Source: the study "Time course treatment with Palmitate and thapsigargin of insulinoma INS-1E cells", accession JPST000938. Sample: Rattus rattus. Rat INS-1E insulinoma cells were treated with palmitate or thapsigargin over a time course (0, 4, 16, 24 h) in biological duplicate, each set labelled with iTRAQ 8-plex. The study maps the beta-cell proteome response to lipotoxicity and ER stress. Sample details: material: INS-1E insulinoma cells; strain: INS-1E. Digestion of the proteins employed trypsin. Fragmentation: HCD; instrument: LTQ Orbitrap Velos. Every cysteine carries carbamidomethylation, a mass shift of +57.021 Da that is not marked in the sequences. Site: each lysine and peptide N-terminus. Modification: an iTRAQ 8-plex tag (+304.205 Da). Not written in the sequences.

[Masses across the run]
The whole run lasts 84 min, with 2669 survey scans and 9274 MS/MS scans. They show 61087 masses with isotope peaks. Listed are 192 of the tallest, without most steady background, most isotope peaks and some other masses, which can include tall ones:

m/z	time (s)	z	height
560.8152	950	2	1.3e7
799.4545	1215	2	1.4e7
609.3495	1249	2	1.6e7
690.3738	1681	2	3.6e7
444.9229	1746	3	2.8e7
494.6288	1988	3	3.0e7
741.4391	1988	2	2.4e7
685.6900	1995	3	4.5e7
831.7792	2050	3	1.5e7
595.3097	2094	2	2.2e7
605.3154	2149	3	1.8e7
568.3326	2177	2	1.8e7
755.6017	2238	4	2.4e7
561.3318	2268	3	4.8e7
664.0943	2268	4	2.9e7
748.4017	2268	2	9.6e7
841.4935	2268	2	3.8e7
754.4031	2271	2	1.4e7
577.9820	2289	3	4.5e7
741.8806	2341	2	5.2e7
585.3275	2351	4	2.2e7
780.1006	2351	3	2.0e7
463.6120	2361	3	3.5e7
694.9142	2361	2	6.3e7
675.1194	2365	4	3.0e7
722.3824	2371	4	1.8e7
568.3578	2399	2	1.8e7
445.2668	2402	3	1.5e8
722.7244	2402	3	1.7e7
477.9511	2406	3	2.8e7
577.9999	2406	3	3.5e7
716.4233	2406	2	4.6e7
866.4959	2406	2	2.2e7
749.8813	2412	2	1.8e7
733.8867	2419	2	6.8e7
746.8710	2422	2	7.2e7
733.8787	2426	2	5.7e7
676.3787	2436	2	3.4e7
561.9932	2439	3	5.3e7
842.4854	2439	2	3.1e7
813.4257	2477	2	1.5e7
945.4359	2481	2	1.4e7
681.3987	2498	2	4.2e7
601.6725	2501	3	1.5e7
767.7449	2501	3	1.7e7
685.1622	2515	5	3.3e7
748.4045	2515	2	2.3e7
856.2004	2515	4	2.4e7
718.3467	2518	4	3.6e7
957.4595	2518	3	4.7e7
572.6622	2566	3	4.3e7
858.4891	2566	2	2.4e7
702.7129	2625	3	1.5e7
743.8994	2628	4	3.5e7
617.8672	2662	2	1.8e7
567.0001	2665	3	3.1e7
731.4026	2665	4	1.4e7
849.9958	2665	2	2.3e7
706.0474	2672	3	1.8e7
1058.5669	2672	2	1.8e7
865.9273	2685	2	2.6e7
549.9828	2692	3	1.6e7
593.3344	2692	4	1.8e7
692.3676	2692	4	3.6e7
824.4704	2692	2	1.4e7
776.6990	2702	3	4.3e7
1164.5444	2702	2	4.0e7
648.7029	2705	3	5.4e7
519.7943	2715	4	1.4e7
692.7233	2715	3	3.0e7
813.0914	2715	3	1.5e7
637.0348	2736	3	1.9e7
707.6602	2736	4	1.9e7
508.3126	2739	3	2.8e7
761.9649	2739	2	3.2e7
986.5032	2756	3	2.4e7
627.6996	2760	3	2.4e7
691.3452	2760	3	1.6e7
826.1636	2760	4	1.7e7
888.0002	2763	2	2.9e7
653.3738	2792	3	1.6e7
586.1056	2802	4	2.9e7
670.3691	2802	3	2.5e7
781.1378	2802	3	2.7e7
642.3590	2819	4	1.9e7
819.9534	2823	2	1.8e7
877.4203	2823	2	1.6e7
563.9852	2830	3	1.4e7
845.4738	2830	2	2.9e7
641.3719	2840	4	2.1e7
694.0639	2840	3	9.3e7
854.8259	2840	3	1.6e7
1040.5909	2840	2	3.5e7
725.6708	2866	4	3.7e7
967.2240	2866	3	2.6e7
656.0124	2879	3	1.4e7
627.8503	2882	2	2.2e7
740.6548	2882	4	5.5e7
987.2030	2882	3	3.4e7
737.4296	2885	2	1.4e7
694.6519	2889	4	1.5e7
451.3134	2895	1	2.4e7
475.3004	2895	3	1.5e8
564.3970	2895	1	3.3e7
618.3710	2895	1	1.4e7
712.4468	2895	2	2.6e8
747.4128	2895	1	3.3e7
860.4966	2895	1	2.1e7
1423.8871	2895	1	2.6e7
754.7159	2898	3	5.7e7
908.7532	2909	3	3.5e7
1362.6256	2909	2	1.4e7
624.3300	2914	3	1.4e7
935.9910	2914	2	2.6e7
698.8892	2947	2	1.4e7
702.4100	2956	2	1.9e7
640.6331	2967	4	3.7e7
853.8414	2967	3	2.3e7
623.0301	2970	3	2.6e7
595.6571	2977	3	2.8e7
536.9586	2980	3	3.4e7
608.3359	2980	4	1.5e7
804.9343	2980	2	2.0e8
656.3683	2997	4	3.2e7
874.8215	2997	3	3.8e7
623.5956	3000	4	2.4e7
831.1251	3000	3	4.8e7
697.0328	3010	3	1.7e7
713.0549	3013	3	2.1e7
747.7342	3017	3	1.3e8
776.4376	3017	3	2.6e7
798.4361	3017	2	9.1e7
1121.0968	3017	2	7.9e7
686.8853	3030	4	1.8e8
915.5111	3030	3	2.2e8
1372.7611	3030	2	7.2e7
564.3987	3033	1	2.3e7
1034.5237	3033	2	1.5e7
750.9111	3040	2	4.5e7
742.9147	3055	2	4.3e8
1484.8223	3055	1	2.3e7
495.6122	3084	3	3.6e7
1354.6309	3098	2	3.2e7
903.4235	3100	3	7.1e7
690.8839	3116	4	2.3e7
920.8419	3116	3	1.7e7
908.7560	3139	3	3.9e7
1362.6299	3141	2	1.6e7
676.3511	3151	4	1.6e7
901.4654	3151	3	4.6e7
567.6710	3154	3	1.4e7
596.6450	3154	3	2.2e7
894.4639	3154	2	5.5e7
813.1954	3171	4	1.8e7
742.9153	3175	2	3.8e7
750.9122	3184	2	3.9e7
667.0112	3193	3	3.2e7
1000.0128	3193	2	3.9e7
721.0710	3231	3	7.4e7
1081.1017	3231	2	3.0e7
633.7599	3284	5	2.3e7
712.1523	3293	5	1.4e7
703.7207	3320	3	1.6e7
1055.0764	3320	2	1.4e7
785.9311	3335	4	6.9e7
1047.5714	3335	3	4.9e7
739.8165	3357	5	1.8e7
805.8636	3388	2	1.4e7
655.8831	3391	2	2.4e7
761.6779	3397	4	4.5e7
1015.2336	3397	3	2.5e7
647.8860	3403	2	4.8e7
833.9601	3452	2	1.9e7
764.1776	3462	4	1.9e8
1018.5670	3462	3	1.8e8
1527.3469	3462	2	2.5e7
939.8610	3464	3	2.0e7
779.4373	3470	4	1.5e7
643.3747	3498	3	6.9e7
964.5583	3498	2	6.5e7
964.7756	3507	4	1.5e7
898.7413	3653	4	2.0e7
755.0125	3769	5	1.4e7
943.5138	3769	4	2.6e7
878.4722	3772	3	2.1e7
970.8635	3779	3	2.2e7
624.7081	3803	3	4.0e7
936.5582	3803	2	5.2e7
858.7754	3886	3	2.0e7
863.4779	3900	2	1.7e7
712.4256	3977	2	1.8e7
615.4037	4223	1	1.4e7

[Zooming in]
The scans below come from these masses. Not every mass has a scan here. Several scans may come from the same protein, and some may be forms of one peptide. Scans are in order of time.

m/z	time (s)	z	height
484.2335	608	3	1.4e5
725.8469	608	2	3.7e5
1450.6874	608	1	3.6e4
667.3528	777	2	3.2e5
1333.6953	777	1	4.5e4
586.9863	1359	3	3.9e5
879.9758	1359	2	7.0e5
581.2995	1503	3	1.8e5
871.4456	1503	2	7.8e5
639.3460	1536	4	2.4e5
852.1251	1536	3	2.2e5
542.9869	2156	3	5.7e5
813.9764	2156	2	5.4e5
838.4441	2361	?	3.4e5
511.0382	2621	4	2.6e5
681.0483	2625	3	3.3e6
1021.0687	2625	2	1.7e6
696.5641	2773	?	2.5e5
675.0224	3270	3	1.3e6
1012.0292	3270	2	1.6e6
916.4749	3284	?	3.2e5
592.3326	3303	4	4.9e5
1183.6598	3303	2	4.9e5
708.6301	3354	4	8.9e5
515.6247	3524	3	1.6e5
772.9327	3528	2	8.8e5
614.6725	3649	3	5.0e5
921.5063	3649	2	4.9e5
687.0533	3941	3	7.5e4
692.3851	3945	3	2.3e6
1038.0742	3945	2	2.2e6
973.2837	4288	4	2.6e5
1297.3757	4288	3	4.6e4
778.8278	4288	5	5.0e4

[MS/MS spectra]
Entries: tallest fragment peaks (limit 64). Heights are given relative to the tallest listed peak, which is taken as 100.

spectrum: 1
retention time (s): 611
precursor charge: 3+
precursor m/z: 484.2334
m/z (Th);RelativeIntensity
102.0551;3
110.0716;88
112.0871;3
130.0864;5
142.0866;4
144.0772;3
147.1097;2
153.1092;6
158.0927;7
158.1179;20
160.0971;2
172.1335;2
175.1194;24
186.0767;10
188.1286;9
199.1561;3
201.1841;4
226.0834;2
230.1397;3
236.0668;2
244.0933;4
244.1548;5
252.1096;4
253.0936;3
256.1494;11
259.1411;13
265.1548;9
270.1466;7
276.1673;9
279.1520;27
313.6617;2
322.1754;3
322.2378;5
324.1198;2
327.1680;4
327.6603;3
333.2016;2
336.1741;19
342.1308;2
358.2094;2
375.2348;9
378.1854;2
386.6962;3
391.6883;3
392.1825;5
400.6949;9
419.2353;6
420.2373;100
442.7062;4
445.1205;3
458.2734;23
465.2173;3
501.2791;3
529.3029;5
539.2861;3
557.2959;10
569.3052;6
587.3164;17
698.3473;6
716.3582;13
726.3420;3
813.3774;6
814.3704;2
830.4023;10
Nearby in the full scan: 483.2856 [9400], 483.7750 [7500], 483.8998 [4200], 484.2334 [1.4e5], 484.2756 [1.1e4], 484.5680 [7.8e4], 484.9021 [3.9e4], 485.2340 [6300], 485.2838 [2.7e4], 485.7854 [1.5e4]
Assignments: 175.12 = y1 +R, 276.17 = y2 +T, 375.23 = y3 +V, 420.24 = b1 +D, 557.30 = b2 +H, 279.15 = b2++, 336.17 = b3++ +N, 400.69 = b4++ +E, 465.22 = b5++ +E, 158.09 = y1-NH3, 259.14 = y2-NH3, 358.21 = y3-NH3, 458.27 = y4-CH4SO, 587.32 = y5-CH4SO, 716.36 = y6-CH4SO, 830.40 = y7-CH4SO, 539.29 = b2-H2O, 270.15 = b2-H2O++, 327.17 = b3-H2O++, 327.66 = b3-NH3++, 391.69 = b4-H2O++, 392.18 = b4-NH3++, 529.30 = a2, 226.08 = internal-NE-H2O, 244.09 = internal-NE, 252.11 = internal-HN, 102.06 = Imm-E, 110.07 = Imm-H, 112.09 = Imm-R-NH3
Match: DHNEEM[Oxidation]VTR (99%)
From: Secretogranin-1 (Chgb, O35314, Rattus norvegicus)

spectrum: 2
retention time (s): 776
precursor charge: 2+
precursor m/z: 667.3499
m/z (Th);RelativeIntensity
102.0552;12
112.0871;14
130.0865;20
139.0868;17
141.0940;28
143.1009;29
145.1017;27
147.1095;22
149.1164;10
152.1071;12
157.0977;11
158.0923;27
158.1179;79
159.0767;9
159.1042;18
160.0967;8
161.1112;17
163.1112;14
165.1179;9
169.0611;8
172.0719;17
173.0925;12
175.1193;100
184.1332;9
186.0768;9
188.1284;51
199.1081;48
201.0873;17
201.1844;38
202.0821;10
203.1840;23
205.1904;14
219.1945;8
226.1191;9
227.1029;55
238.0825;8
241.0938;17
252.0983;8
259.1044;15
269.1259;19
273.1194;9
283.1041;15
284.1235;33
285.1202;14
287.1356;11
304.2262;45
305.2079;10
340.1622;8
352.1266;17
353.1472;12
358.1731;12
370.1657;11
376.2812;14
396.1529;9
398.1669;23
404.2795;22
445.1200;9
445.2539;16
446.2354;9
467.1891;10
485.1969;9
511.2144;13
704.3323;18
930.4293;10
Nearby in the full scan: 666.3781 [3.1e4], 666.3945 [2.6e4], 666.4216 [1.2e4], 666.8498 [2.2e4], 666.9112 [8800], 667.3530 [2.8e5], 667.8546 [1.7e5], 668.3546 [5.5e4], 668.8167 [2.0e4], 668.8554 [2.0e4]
Assignments: 175.12 = y1 +R, 446.24 = y4 +AAE, 704.33 = y7 +GNS, 930.43 = y9 +PE, 404.28 = b1 +V, 158.09 = y1-NH3, 287.14 = y2-NH3, 358.17 = y3-NH3, 376.28 = a1, 102.06 = Imm-E, 112.09 = Imm-R-NH3, 305.21 = intact tag
Match: VPEGNSAAER (90%)
From: 2-oxoglutarate and iron-dependent oxygenase domain-containing protein 3 (Ogfod3, Q5M843, Rattus norvegicus)

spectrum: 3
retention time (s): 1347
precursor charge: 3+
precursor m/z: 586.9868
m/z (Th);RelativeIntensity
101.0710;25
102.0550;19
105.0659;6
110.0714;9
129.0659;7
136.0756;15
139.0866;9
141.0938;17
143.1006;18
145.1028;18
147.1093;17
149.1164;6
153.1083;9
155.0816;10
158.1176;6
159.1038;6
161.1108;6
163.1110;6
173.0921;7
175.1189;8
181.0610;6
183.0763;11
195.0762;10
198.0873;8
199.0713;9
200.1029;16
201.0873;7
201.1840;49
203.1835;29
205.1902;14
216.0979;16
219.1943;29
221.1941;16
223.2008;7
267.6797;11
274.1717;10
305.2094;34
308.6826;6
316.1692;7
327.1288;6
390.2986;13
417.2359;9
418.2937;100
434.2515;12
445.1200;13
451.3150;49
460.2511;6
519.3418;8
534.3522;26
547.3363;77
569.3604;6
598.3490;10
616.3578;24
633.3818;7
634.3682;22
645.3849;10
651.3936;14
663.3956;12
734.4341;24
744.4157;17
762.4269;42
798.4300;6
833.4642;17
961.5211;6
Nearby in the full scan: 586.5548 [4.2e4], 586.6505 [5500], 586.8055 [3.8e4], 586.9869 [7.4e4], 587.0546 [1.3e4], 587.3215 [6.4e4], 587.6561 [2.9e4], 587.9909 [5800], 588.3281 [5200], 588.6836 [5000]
Assignments: 451.32 = y1 +K, 598.35 = y2 +M[Oxidation], 798.43 = y4 +AE, 418.29 = b1 +I, 547.34 = b2 +E, 634.37 = b3 +S, 762.43 = b4 +Q, 833.46 = b5 +A, 961.52 = b6 +Q, 534.35 = y2-CH4SO, 663.40 = y3-CH4SO, 616.36 = b3-H2O, 744.42 = b4-H2O, 390.30 = a1, 519.34 = a2, 734.43 = a4, 101.07 = Imm-Q, 102.06 = Imm-E, 305.21 = intact tag
Match: IESQAQAEM[Oxidation]K (99%)
From: Pescadillo homolog (Pes1, Q3B8N8, Rattus norvegicus)

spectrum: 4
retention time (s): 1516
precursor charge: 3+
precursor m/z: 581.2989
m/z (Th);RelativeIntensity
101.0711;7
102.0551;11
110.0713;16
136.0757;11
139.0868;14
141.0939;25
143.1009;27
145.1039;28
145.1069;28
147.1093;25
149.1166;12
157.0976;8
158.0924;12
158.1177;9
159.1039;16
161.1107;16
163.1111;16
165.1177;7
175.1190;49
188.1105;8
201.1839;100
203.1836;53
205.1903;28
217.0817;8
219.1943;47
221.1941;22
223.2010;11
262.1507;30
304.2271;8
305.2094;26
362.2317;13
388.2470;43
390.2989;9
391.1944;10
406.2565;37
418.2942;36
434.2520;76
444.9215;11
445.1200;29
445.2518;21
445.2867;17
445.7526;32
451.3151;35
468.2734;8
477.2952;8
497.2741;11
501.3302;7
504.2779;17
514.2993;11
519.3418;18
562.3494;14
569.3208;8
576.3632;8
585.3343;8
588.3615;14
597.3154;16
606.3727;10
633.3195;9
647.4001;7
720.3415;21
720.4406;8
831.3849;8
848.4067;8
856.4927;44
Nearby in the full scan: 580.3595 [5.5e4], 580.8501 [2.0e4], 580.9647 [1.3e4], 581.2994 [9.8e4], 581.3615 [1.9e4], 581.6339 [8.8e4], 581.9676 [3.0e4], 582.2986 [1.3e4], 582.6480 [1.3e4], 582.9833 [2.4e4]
Assignments: 175.12 = y1 +R, 262.15 = y2 +S, 391.19 = y3 +E, 504.28 = y4 +L, 633.32 = y5 +E, 720.34 = y6 +S, 848.41 = y7 +Q, 406.26 = b1 +T, 519.34 = b2 +L, 606.37 = b3 +S, 158.09 = y1-NH3, 831.38 = y7-NH3, 501.33 = b2-H2O, 588.36 = b3-H2O, 101.07 = Imm-Q, 102.06 = Imm-E, 305.21 = intact tag
Match: TLSNSSQSELESR (99%)
From: Golgin subfamily A member 5 (Golga5, Q3ZU82, Rattus norvegicus)

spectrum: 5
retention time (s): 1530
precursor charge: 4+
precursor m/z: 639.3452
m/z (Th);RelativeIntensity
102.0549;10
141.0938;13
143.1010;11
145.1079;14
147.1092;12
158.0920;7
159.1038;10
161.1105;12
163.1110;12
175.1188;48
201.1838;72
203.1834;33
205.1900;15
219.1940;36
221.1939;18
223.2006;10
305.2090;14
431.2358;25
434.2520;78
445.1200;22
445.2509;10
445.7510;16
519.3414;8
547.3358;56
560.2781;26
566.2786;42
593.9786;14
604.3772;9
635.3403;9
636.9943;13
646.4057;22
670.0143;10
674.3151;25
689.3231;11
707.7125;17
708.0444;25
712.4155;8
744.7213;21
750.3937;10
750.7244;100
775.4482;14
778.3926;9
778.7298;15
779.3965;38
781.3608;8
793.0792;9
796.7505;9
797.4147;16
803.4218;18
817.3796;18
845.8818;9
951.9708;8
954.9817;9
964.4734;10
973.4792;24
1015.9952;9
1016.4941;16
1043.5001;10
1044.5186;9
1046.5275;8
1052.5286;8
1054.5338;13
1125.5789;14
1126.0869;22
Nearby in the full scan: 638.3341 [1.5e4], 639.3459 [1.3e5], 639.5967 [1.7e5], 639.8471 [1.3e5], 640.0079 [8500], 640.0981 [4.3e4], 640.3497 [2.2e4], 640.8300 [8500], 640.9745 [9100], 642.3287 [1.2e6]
Assignments: 175.12 = y1 +R, 431.24 = y3 +QQ, 560.28 = y4 +E, 689.32 = y5 +E, 817.38 = y6 +Q, 973.48 = y7 +R, 566.28 = y9++ +AS, 674.32 = y11++ +SE, 593.98 = y12+++ +K, 954.98 = y13++ +E, 636.99 = y13+++, 670.01 = y14+++ +V, 707.71 = y15+++ +L, 434.25 = b1 +E, 547.34 = b2 +L, 646.41 = b3 +V, 775.45 = b4 +E, 604.38 = b5++ +K, 712.42 = b7++ +SE, 158.09 = y1-NH3, 519.34 = a2, 102.05 = Imm-E, 305.21 = intact tag, 708.04 = y15+++ M+1
Match: ELVEKSEASRQEEQQR (99%)
From: Ribosome-binding protein 1 (Rrbp1, F1M853, Rattus norvegicus)

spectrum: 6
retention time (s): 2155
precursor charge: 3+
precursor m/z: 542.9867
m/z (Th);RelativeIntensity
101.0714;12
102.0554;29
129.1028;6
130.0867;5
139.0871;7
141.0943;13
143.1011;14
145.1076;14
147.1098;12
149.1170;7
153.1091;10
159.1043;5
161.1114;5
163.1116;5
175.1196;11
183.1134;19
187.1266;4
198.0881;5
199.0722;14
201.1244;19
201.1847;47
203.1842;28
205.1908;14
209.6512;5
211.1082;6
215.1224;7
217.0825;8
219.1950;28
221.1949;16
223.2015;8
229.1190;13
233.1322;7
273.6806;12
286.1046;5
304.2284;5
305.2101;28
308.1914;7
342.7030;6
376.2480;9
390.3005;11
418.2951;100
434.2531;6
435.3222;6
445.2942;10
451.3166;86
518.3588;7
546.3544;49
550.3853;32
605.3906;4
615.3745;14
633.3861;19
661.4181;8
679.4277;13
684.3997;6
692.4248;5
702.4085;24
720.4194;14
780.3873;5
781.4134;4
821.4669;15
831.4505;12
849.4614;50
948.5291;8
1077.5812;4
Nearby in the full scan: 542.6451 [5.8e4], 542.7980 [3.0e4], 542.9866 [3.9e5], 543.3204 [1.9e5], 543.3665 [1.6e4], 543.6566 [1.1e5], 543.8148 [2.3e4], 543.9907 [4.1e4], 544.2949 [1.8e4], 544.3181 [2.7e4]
Assignments: 451.32 = y1 +K, 550.39 = y2 +V, 679.43 = y3 +E, 418.30 = b1 +L, 546.35 = b2 +Q, 633.39 = b3 +S, 720.42 = b4 +S, 849.46 = b5 +E, 948.53 = b6 +V, 661.42 = y3-H2O, 615.37 = b3-H2O, 702.41 = b4-H2O, 831.45 = b5-H2O, 390.30 = a1, 518.36 = a2, 605.39 = a3, 692.42 = a4, 821.47 = a5, 199.07 = internal-SE-H2O, 201.12 = internal-EV-CO, 211.11 = internal-EV-H2O, 217.08 = internal-SE, 229.12 = internal-EV, 101.07 = Imm-Q, 102.06 = Imm-E, 305.21 = intact tag
Match: LQSSEVEVK (99%)
From: Ribosome-binding protein 1 (Rrbp1, F1M853, Rattus norvegicus)

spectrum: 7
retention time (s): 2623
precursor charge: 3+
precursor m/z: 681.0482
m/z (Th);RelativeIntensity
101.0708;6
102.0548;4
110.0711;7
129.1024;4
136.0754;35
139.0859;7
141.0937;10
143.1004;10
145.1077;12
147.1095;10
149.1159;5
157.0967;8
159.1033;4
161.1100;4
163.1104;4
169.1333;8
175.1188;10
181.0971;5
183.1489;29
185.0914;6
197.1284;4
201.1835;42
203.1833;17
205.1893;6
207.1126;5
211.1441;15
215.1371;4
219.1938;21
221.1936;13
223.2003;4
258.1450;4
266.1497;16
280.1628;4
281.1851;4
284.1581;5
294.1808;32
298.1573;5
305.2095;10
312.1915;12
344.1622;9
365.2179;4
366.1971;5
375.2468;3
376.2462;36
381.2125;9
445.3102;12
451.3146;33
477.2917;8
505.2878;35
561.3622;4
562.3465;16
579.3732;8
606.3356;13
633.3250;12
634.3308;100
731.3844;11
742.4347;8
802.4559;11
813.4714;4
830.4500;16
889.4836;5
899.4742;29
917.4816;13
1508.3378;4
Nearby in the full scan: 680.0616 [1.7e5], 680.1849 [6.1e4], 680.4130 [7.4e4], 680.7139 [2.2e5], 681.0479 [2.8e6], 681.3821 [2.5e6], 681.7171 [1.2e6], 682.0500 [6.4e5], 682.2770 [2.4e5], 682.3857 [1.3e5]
Assignments: 451.31 = y1 +K, 579.37 = y2 +Q, 742.43 = y3 +Y, 813.47 = y4 +A, 376.25 = b1 +A, 505.29 = b2 +E, 634.33 = b3 +E, 731.38 = b4 +P, 830.45 = b5 +V, 917.48 = b6 +S, 561.36 = y2-H2O, 562.35 = y2-NH3, 899.47 = b6-H2O, 477.29 = a2, 802.46 = a5, 889.48 = a6, 157.10 = internal-SP-CO, 169.13 = internal-PV-CO, 183.15 = internal-PL-CO, 185.09 = internal-SP, 197.13 = internal-PV, 211.14 = internal-PL, 215.14 = internal-LT, 266.15 = internal-PVS-H2O, 284.16 = internal-PVS, 294.18 = internal-PLT-H2O, 312.19 = internal-PLT, 381.21 = internal-PVSP, 101.07 = Imm-Q, 102.05 = Imm-E, 136.08 = Imm-Y, 305.21 = intact tag
Match: AEEPVSPLTAYQK (99%)
From: Ankyrin-3 (Ank3, O70511, Rattus norvegicus)

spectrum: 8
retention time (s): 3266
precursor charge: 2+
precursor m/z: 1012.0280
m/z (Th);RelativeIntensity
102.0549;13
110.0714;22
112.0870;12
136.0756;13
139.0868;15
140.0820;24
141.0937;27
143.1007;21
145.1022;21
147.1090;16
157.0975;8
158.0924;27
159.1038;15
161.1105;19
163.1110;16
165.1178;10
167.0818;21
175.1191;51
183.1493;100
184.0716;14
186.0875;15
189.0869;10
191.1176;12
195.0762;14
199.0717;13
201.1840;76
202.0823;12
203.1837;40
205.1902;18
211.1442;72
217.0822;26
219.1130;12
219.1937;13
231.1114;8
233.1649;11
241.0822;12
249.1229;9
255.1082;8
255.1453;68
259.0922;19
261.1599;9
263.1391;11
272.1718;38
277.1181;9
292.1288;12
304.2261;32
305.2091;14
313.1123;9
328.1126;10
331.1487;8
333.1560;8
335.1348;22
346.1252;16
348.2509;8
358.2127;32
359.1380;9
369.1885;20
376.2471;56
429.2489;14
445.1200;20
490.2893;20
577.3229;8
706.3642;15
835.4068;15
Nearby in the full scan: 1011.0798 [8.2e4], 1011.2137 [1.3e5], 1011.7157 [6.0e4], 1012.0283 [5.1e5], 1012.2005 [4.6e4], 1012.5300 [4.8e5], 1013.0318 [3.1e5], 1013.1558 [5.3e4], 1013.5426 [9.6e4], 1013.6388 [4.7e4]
Assignments: 175.12 = y1 +R, 272.17 = y2 +P, 376.25 = b1 +A, 490.29 = b2 +N, 577.32 = b3 +S, 706.36 = b4 +E, 835.41 = b5 +E, 158.09 = y1-NH3, 255.15 = y2-NH3, 369.19 = y3-NH3, 348.25 = a1, 328.11 = internal-SEE-H2O, 333.16 = internal-FAN, 346.13 = internal-SEE, 358.21 = internal-FIP, 429.25 = internal-PIFA, 102.05 = Imm-E, 112.09 = Imm-R-NH3, 305.21 = intact tag
Match: ANSEEFIPIFANNPR (99%)
From: Vacuolar protein sorting-associated protein 11 homolog (Vps11, D3ZTB4, Rattus norvegicus)

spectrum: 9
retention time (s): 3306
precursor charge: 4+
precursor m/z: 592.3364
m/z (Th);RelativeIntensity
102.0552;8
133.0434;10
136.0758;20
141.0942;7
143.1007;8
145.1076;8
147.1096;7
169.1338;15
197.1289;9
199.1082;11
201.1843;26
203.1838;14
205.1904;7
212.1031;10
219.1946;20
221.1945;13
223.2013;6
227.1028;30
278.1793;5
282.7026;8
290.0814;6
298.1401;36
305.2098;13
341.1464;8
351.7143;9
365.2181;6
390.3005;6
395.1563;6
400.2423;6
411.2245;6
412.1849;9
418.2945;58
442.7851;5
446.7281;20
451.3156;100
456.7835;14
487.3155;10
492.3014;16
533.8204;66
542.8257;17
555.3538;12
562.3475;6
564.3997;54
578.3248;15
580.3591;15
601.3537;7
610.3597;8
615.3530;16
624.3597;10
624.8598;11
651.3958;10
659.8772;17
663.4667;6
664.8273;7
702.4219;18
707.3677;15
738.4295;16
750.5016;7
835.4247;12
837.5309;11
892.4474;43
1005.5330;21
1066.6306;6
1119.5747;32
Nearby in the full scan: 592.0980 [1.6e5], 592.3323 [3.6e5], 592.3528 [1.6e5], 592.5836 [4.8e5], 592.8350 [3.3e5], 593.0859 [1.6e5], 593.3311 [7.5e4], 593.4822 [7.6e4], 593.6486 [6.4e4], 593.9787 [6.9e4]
Assignments: 451.32 = y1 +K, 564.40 = y2 +I, 282.70 = y2++, 663.47 = y3 +V, 750.50 = y4 +S, 837.53 = y5 +S, 418.29 = b1 +L, 578.32 = b2 +C, 707.37 = b3 +E, 835.42 = b4 +Q, 892.45 = b5 +G, 1005.53 = b6 +I, 1119.57 = b7 +N, 390.30 = a1, 199.11 = internal-PE-CO, 212.10 = internal-NP, 227.10 = internal-PE, 290.08 = internal-CE, 298.14 = internal-PEA, 341.15 = internal-NPE, 411.22 = internal-PEAL, 412.18 = internal-NPEA, 102.06 = Imm-E, 133.04 = Imm-C(cam), 305.21 = intact tag
Match: LCEQGINPEALSSVIK (99%)
From: Mitotic spindle organizing protein 1 (Mzt1, A0A8I5ZZ71, Rattus norvegicus)

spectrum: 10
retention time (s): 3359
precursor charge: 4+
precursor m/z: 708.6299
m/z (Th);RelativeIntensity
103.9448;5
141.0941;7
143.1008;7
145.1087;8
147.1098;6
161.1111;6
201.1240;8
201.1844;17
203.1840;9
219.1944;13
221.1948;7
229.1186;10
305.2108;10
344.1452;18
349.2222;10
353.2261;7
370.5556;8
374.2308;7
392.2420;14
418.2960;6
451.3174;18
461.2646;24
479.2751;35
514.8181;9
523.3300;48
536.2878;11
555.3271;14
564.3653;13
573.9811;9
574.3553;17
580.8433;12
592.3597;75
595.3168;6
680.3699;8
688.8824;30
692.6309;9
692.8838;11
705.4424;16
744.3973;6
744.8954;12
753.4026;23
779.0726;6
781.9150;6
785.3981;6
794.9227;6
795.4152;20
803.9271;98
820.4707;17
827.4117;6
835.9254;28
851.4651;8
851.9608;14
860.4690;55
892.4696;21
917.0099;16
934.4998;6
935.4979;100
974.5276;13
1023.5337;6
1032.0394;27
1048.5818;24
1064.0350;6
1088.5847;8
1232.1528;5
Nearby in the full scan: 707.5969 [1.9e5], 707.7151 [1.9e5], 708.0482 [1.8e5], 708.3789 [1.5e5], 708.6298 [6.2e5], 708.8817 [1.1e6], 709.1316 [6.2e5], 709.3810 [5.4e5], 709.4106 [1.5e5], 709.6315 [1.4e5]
Assignments: 451.32 = y1 +K, 555.33 = y6++, 370.56 = y6+++, 785.40 = y10++, 835.93 = y11++ +T, 892.47 = y12++ +L, 595.32 = y12+++, 1064.04 = y15++ +DDL, 392.24 = b1 +S, 479.28 = b2 +S, 592.36 = b3 +L, 705.44 = b4 +L, 820.47 = b5 +D, 935.50 = b6 +D, 1048.58 = b7 +L, 523.33 = y6-CH4SO++, 753.40 = y10-CH4SO++, 803.93 = y11-CH4SO++, 827.41 = y11-NH3++, 860.47 = y12-CH4SO++, 1032.04 = y15-CH4SO++, 461.26 = b2-H2O, 574.36 = b3-H2O, 564.37 = a3, 692.63 = p-CH4SO++++, 201.12 = internal-SL, 229.12 = internal-LD, 344.15 = internal-LDD, 305.21 = intact tag, 692.88 = p-CH4SO++++ M+1
Match: SSLLDDLLTESEDM[Oxidation]AQRRK (99%)
From: Dynamin-1-like protein (Dnm1l, O35303, Rattus norvegicus)

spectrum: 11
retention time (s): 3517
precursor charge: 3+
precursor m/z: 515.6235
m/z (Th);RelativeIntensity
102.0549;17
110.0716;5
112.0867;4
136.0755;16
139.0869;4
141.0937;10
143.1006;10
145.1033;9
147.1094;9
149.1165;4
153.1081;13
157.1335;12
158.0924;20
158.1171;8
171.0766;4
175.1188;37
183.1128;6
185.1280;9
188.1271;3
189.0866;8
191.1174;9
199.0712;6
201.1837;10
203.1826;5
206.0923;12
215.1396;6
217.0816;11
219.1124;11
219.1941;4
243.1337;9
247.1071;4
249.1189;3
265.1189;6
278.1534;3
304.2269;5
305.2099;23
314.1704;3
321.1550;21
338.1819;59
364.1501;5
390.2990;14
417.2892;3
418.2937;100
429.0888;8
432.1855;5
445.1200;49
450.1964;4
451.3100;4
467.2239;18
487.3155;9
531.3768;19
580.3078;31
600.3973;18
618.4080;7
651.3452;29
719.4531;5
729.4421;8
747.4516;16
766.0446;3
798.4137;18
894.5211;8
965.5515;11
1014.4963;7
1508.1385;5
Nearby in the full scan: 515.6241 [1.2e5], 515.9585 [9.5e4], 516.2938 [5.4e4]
Assignments: 175.12 = y1 +R, 338.18 = y2 +Y, 467.22 = y3 +E, 580.31 = y4 +L, 651.35 = y5 +A, 798.41 = y6 +F, 1014.50 = y8 +SE, 418.29 = b1 +I, 531.38 = b2 +I, 618.41 = b3 +S, 747.45 = b4 +E, 894.52 = b5 +F, 965.55 = b6 +A, 158.09 = y1-NH3, 321.16 = y2-NH3, 450.20 = y3-NH3, 600.40 = b3-H2O, 729.44 = b4-H2O, 390.30 = a1, 719.45 = a4, 157.13 = internal-AL-CO, 185.13 = internal-AL, 189.09 = internal-SE-CO, 191.12 = internal-FA-CO, 199.07 = internal-SE-H2O, 215.14 = internal-LE-CO, 217.08 = internal-SE, 219.11 = internal-FA, 243.13 = internal-LE, 314.17 = internal-ALE, 364.15 = internal-SEF, 102.05 = Imm-E, 112.09 = Imm-R-NH3, 136.08 = Imm-Y, 305.21 = intact tag
Match: IISEFALEYR (99%)
From: Formin homology 2 domain containing 3 (Fhod3, F1LRX2, Rattus norvegicus)

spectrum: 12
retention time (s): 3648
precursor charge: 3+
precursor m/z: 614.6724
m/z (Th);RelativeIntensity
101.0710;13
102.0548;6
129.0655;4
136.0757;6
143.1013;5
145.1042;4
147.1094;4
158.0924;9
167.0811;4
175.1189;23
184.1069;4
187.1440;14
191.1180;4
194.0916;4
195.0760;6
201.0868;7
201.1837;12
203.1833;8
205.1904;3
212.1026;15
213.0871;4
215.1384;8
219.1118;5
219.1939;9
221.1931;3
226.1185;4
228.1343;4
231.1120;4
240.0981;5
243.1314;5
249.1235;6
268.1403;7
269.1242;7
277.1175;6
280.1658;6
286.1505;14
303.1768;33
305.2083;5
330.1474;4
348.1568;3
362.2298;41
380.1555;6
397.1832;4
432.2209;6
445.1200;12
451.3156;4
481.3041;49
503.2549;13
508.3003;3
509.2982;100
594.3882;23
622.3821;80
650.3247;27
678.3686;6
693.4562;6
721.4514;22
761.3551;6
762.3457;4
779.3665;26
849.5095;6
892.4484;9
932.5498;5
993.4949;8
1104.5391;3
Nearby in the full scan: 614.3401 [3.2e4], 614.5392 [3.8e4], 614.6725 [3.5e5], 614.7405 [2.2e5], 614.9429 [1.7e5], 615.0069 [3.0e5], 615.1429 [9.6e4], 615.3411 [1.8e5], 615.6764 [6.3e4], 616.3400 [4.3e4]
Assignments: 175.12 = y1 +R, 303.18 = y2 +Q, 432.22 = y3 +E, 503.25 = y4 +A, 650.32 = y5 +F, 779.37 = y6 +E, 892.45 = y7 +I, 993.49 = y8 +T, 362.23 = b1 +G, 509.30 = b2 +F, 622.38 = b3 +L, 721.45 = b4 +V, 849.51 = b5 +Q, 158.09 = y1-NH3, 286.15 = y2-NH3, 761.36 = y6-H2O, 762.35 = y6-NH3, 1104.54 = y9-NH3, 932.55 = b6-H2O, 481.30 = a2, 594.39 = a3, 693.46 = a4, 187.14 = internal-TI-CO, 191.12 = internal-FA-CO, 201.09 = internal-AE, 215.14 = internal-TI, 219.11 = internal-FA, 228.13 = internal-VQ, 243.13 = internal-IE, 249.12 = internal-EF-CO, 277.12 = internal-EF, 330.15 = internal-EFA-H2O, 348.16 = internal-EFA, 101.07 = Imm-Q, 102.05 = Imm-E, 305.21 = intact tag
Match: GFLVQTIEFAEQR (99%)
From: Poly [ADP-ribose] polymerase (Parp8, F1M9T2, Rattus norvegicus)

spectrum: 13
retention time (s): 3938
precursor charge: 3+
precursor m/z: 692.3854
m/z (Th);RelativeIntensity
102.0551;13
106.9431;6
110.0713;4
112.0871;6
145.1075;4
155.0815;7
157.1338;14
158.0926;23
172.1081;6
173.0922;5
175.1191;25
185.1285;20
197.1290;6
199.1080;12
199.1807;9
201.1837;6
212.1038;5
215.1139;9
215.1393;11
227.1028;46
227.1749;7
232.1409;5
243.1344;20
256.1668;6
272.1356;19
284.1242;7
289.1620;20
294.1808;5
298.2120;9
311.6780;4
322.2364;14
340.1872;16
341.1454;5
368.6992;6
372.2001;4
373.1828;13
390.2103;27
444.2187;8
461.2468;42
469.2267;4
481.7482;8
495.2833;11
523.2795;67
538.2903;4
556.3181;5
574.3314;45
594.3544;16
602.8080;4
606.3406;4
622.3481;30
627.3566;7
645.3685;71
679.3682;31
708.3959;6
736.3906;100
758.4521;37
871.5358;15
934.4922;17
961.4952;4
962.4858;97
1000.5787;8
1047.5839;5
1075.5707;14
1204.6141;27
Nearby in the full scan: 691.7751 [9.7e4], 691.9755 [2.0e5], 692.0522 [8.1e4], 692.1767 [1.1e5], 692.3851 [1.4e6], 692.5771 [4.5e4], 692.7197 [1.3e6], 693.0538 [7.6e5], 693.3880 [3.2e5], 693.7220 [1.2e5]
Assignments: 175.12 = y1 +R, 232.14 = y2 +G, 289.16 = y3 +G, 390.21 = y4 +T, 461.25 = y5 +A, 574.33 = y6 +I, 645.37 = y7 +A, 758.45 = y8 +I, 871.54 = y9 +L, 1000.58 = y10 +E, 523.28 = b1 +W[Dioxidation], 622.35 = b2 +V, 679.37 = b3 +G, 736.39 = b4 +G, 962.49 = b6 +PE, 1075.57 = b7 +I, 1204.61 = b8 +E, 158.09 = y1-NH3, 215.11 = y2-NH3, 272.14 = y3-NH3, 372.20 = y4-H2O, 373.18 = y4-NH3, 444.22 = y5-NH3, 556.32 = y6-H2O, 627.36 = y7-H2O, 495.28 = a1, 594.35 = a2, 708.40 = a4, 934.49 = a6, 1047.58 = a7, 155.08 = internal-GP, 157.13 = internal-IA-CO, 173.09 = internal-AT, 185.13 = internal-IA, 199.11 = internal-PE-CO, 199.18 = internal-LI-CO, 212.10 = internal-GGP, 215.14 = internal-EI-CO, 227.10 = internal-PE, 227.17 = internal-LI, 243.13 = internal-EI, 256.17 = internal-AIA, 284.12 = internal-GPE, 298.21 = internal-LIA, 340.19 = internal-PEI, 341.15 = internal-GGPE, 469.23 = internal-PEIE, 102.06 = Imm-E, 112.09 = Imm-R-NH3
Match: W[Dioxidation]VGGPEIELIAIATGGR (90%)
From: T-complex protein 1 subunit epsilon (Cct5, Q68FQ0, Rattus norvegicus)

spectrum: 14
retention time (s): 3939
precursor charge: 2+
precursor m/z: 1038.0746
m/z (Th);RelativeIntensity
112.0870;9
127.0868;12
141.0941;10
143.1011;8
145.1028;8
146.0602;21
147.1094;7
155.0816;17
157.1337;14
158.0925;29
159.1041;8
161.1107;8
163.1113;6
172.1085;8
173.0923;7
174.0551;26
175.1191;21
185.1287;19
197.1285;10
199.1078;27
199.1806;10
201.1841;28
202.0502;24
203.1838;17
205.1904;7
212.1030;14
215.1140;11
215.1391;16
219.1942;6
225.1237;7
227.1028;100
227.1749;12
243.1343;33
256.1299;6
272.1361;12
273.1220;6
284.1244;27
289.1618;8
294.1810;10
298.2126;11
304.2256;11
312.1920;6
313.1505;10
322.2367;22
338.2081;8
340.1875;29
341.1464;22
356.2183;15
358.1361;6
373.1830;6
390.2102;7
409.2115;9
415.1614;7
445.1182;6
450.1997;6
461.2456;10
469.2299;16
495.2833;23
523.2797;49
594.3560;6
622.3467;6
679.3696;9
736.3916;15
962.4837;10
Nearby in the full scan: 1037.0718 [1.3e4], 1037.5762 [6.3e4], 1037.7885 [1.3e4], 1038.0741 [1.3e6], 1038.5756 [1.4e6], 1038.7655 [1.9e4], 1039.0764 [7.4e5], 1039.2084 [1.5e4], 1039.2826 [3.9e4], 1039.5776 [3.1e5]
Same neutral mass as scan 13, in a different charge state and at about the same time. Shared peaks include that scan's b2, b3, b4, b6, y1, y3, y4 and y5.
Assignments: 175.12 = y1 +R, 289.16 = y3 +GG, 390.21 = y4 +T, 461.25 = y5 +A, 523.28 = b1 +W[Dioxidation], 622.35 = b2 +V, 679.37 = b3 +G, 736.39 = b4 +G, 962.48 = b6 +PE, 158.09 = y1-NH3, 215.11 = y2-NH3, 272.14 = y3-NH3, 373.18 = y4-NH3, 495.28 = a1, 594.36 = a2, 212.10 = internal-GGP, 284.12 = internal-GPE, 298.21 = internal-LIA, 338.21 = internal-IEL-H2O, 340.19 = internal-PEI, 341.15 = internal-GGPE, 356.22 = internal-IEL, 469.23 = internal-PEIE, 112.09 = Imm-R-NH3
Match: W[Dioxidation]VGGPEIELIAIATGGR (90%)
From: T-complex protein 1 subunit epsilon (Cct5, Q68FQ0, Rattus norvegicus)

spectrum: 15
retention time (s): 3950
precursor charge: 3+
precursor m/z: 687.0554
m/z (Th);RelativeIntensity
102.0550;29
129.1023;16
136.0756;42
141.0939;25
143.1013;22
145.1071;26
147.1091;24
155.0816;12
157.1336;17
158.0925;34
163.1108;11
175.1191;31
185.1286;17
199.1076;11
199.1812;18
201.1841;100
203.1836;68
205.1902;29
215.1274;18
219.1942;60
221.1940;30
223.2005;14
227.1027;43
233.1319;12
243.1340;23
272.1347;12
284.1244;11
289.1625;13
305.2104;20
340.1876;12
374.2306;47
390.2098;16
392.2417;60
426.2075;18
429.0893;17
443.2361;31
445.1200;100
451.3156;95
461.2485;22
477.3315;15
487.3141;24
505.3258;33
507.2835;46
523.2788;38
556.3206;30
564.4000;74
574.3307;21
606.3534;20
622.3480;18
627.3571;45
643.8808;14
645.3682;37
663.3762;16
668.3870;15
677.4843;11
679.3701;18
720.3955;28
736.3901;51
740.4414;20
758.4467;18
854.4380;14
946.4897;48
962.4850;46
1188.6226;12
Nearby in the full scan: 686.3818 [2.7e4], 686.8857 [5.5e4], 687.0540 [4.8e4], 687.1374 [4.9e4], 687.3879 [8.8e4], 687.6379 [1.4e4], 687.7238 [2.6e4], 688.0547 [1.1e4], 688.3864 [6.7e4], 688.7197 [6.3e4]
Compared with scan 13, this peptide measures about 15.99 Da lighter. Shared peaks include scan 13's y1, y3, y4, y5, y6, y7 and y8. Shifted by that mass: that scan's b1 to 507.28, b2 to 606.35, b3 to 663.38, b4 to 720.40, b6 to 946.49.
Assignments: 175.12 = y1 +R, 289.16 = y3 +GG, 390.21 = y4 +T, 461.25 = y5 +A, 574.33 = y6 +I, 645.37 = y7 +A, 758.45 = y8 +I, 507.28 = b1 +W[Oxidation], 606.35 = b2 +V, 663.38 = b3 +G, 720.40 = b4 +G, 946.49 = b6 +PE, 1188.62 = b8 +IE, 158.09 = y1-NH3, 272.13 = y3-NH3, 443.24 = y5-H2O, 556.32 = y6-H2O, 627.36 = y7-H2O, 740.44 = y8-H2O, 284.12 = internal-GPE, 340.19 = internal-PEI, 102.06 = Imm-E, 305.21 = intact tag
Match: W[Oxidation]VGGPEIELIAIATGGR (90%)
From: T-complex protein 1 subunit epsilon (Cct5, Q68FQ0, Rattus norvegicus)

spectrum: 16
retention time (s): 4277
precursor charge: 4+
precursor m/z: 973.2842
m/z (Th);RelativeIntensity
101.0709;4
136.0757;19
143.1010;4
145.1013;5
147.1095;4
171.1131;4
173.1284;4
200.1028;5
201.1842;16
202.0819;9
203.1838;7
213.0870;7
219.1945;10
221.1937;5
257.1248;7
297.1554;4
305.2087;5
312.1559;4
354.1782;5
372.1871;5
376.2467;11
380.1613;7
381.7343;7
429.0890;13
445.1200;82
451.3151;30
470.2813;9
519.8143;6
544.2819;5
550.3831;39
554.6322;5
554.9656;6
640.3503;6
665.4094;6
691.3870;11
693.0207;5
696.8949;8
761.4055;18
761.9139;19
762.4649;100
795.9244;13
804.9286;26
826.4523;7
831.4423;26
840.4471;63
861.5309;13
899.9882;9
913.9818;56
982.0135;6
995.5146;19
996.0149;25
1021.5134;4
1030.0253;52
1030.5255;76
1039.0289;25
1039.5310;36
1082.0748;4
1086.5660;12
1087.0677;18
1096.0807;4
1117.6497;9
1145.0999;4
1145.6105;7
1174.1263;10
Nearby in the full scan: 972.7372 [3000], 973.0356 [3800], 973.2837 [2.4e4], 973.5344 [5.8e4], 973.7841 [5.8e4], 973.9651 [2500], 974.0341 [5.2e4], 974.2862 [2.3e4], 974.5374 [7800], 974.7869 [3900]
Assignments: 451.32 = y1 +K, 550.38 = y2 +V, 665.41 = y3 +D, 762.46 = y4 +P, 381.73 = y4++, 861.53 = y5 +V, 1117.65 = y8 +GAQ, 376.25 = b1 +A, 691.39 = b4 +SLD, 640.35 = b9++, 696.89 = b10++ +L, 761.41 = b11++ +E, 804.93 = b12++ +S, 840.45 = b13++ +A, 913.98 = b14++ +F, 995.51 = b15++ +Y, 1039.03 = b16++ +S, 1145.10 = b18++ +IV, 795.92 = b12-H2O++, 831.44 = b13-H2O++, 1030.03 = b16-H2O++, 1030.53 = b16-NH3++, 1086.57 = b17-H2O++, 1087.07 = b17-NH3++, 171.11 = internal-GL, 200.10 = internal-AQ, 202.08 = internal-NS, 213.09 = internal-PD, 257.12 = internal-GAQ, 312.16 = internal-VPD, 372.19 = internal-GLNS, 101.07 = Imm-Q, 136.08 = Imm-Y, 305.21 = intact tag, 761.91 = b11++ M+1, 996.01 = b15++ M+1, 1039.53 = b16++ M+1, 1145.61 = b18++ M+1
Match: ASLDRPFTSLESAFYSIVGLNSLGAQVPDVK (99%)
From: Dolichyl-diphosphooligosaccharide--protein glycosyltransferase subunit 2 (Rpn2, P25235, Rattus norvegicus)

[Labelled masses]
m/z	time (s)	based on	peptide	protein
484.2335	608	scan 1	DHNEEM[Oxidation]VTR	Chgb
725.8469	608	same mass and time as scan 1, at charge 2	DHNEEM[Oxidation]VTR	Chgb
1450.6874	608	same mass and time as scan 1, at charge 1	DHNEEM[Oxidation]VTR	Chgb
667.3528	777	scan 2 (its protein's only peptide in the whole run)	VPEGNSAAER	Ogfod3 (rests on one peptide)
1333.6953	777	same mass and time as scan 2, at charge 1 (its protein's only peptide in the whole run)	VPEGNSAAER	Ogfod3 (rests on one peptide)
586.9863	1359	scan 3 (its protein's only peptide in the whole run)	IESQAQAEM[Oxidation]K	Pes1 (rests on one peptide)
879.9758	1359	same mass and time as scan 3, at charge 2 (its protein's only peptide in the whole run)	IESQAQAEM[Oxidation]K	Pes1 (rests on one peptide)
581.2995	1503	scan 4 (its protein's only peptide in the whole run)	TLSNSSQSELESR	Golga5 (rests on one peptide)
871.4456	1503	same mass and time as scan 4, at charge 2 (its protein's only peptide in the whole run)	TLSNSSQSELESR	Golga5 (rests on one peptide)
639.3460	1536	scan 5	ELVEKSEASRQEEQQR	Rrbp1
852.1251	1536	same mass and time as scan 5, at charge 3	ELVEKSEASRQEEQQR	Rrbp1
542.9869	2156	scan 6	LQSSEVEVK	Rrbp1
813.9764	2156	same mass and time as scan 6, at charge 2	LQSSEVEVK	Rrbp1
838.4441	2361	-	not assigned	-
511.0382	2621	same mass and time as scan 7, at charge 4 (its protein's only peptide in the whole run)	AEEPVSPLTAYQK	Ank3 (rests on one peptide)
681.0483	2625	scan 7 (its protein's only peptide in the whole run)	AEEPVSPLTAYQK	Ank3 (rests on one peptide)
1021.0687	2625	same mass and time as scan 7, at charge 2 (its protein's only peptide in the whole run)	AEEPVSPLTAYQK	Ank3 (rests on one peptide)
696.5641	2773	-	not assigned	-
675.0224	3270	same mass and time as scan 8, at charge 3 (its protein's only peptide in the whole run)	ANSEEFIPIFANNPR	Vps11 (rests on one peptide)
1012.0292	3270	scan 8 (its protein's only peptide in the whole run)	ANSEEFIPIFANNPR	Vps11 (rests on one peptide)
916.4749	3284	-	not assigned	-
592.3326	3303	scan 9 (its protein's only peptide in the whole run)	LCEQGINPEALSSVIK	Mzt1 (rests on one peptide)
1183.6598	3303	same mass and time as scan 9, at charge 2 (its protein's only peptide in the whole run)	LCEQGINPEALSSVIK	Mzt1 (rests on one peptide)
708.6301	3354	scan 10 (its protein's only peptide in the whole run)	SSLLDDLLTESEDM[Oxidation]AQRRK	Dnm1l (rests on one peptide)
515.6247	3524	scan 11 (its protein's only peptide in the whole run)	IISEFALEYR	Fhod3 (rests on one peptide)
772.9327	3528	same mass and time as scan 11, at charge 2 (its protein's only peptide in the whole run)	IISEFALEYR	Fhod3 (rests on one peptide)
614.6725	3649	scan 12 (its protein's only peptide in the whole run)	GFLVQTIEFAEQR	Parp8 (rests on one peptide)
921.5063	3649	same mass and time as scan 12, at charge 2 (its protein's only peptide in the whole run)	GFLVQTIEFAEQR	Parp8 (rests on one peptide)
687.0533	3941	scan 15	W[Oxidation]VGGPEIELIAIATGGR	Cct5
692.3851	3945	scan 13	W[Dioxidation]VGGPEIELIAIATGGR	Cct5
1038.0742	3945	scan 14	W[Dioxidation]VGGPEIELIAIATGGR	Cct5
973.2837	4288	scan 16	ASLDRPFTSLESAFYSIVGLNSLGAQVPDVK	Rpn2
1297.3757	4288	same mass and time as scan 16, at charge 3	ASLDRPFTSLESAFYSIVGLNSLGAQVPDVK	Rpn2
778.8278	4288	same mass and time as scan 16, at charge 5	ASLDRPFTSLESAFYSIVGLNSLGAQVPDVK	Rpn2

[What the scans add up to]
- Scans 5 and 6: 2 peptides of Ribosome-binding protein 1 (Rrbp1, F1M853, Rattus norvegicus). These scans cover residues 887-902 and 972-980 of its 1453 residues.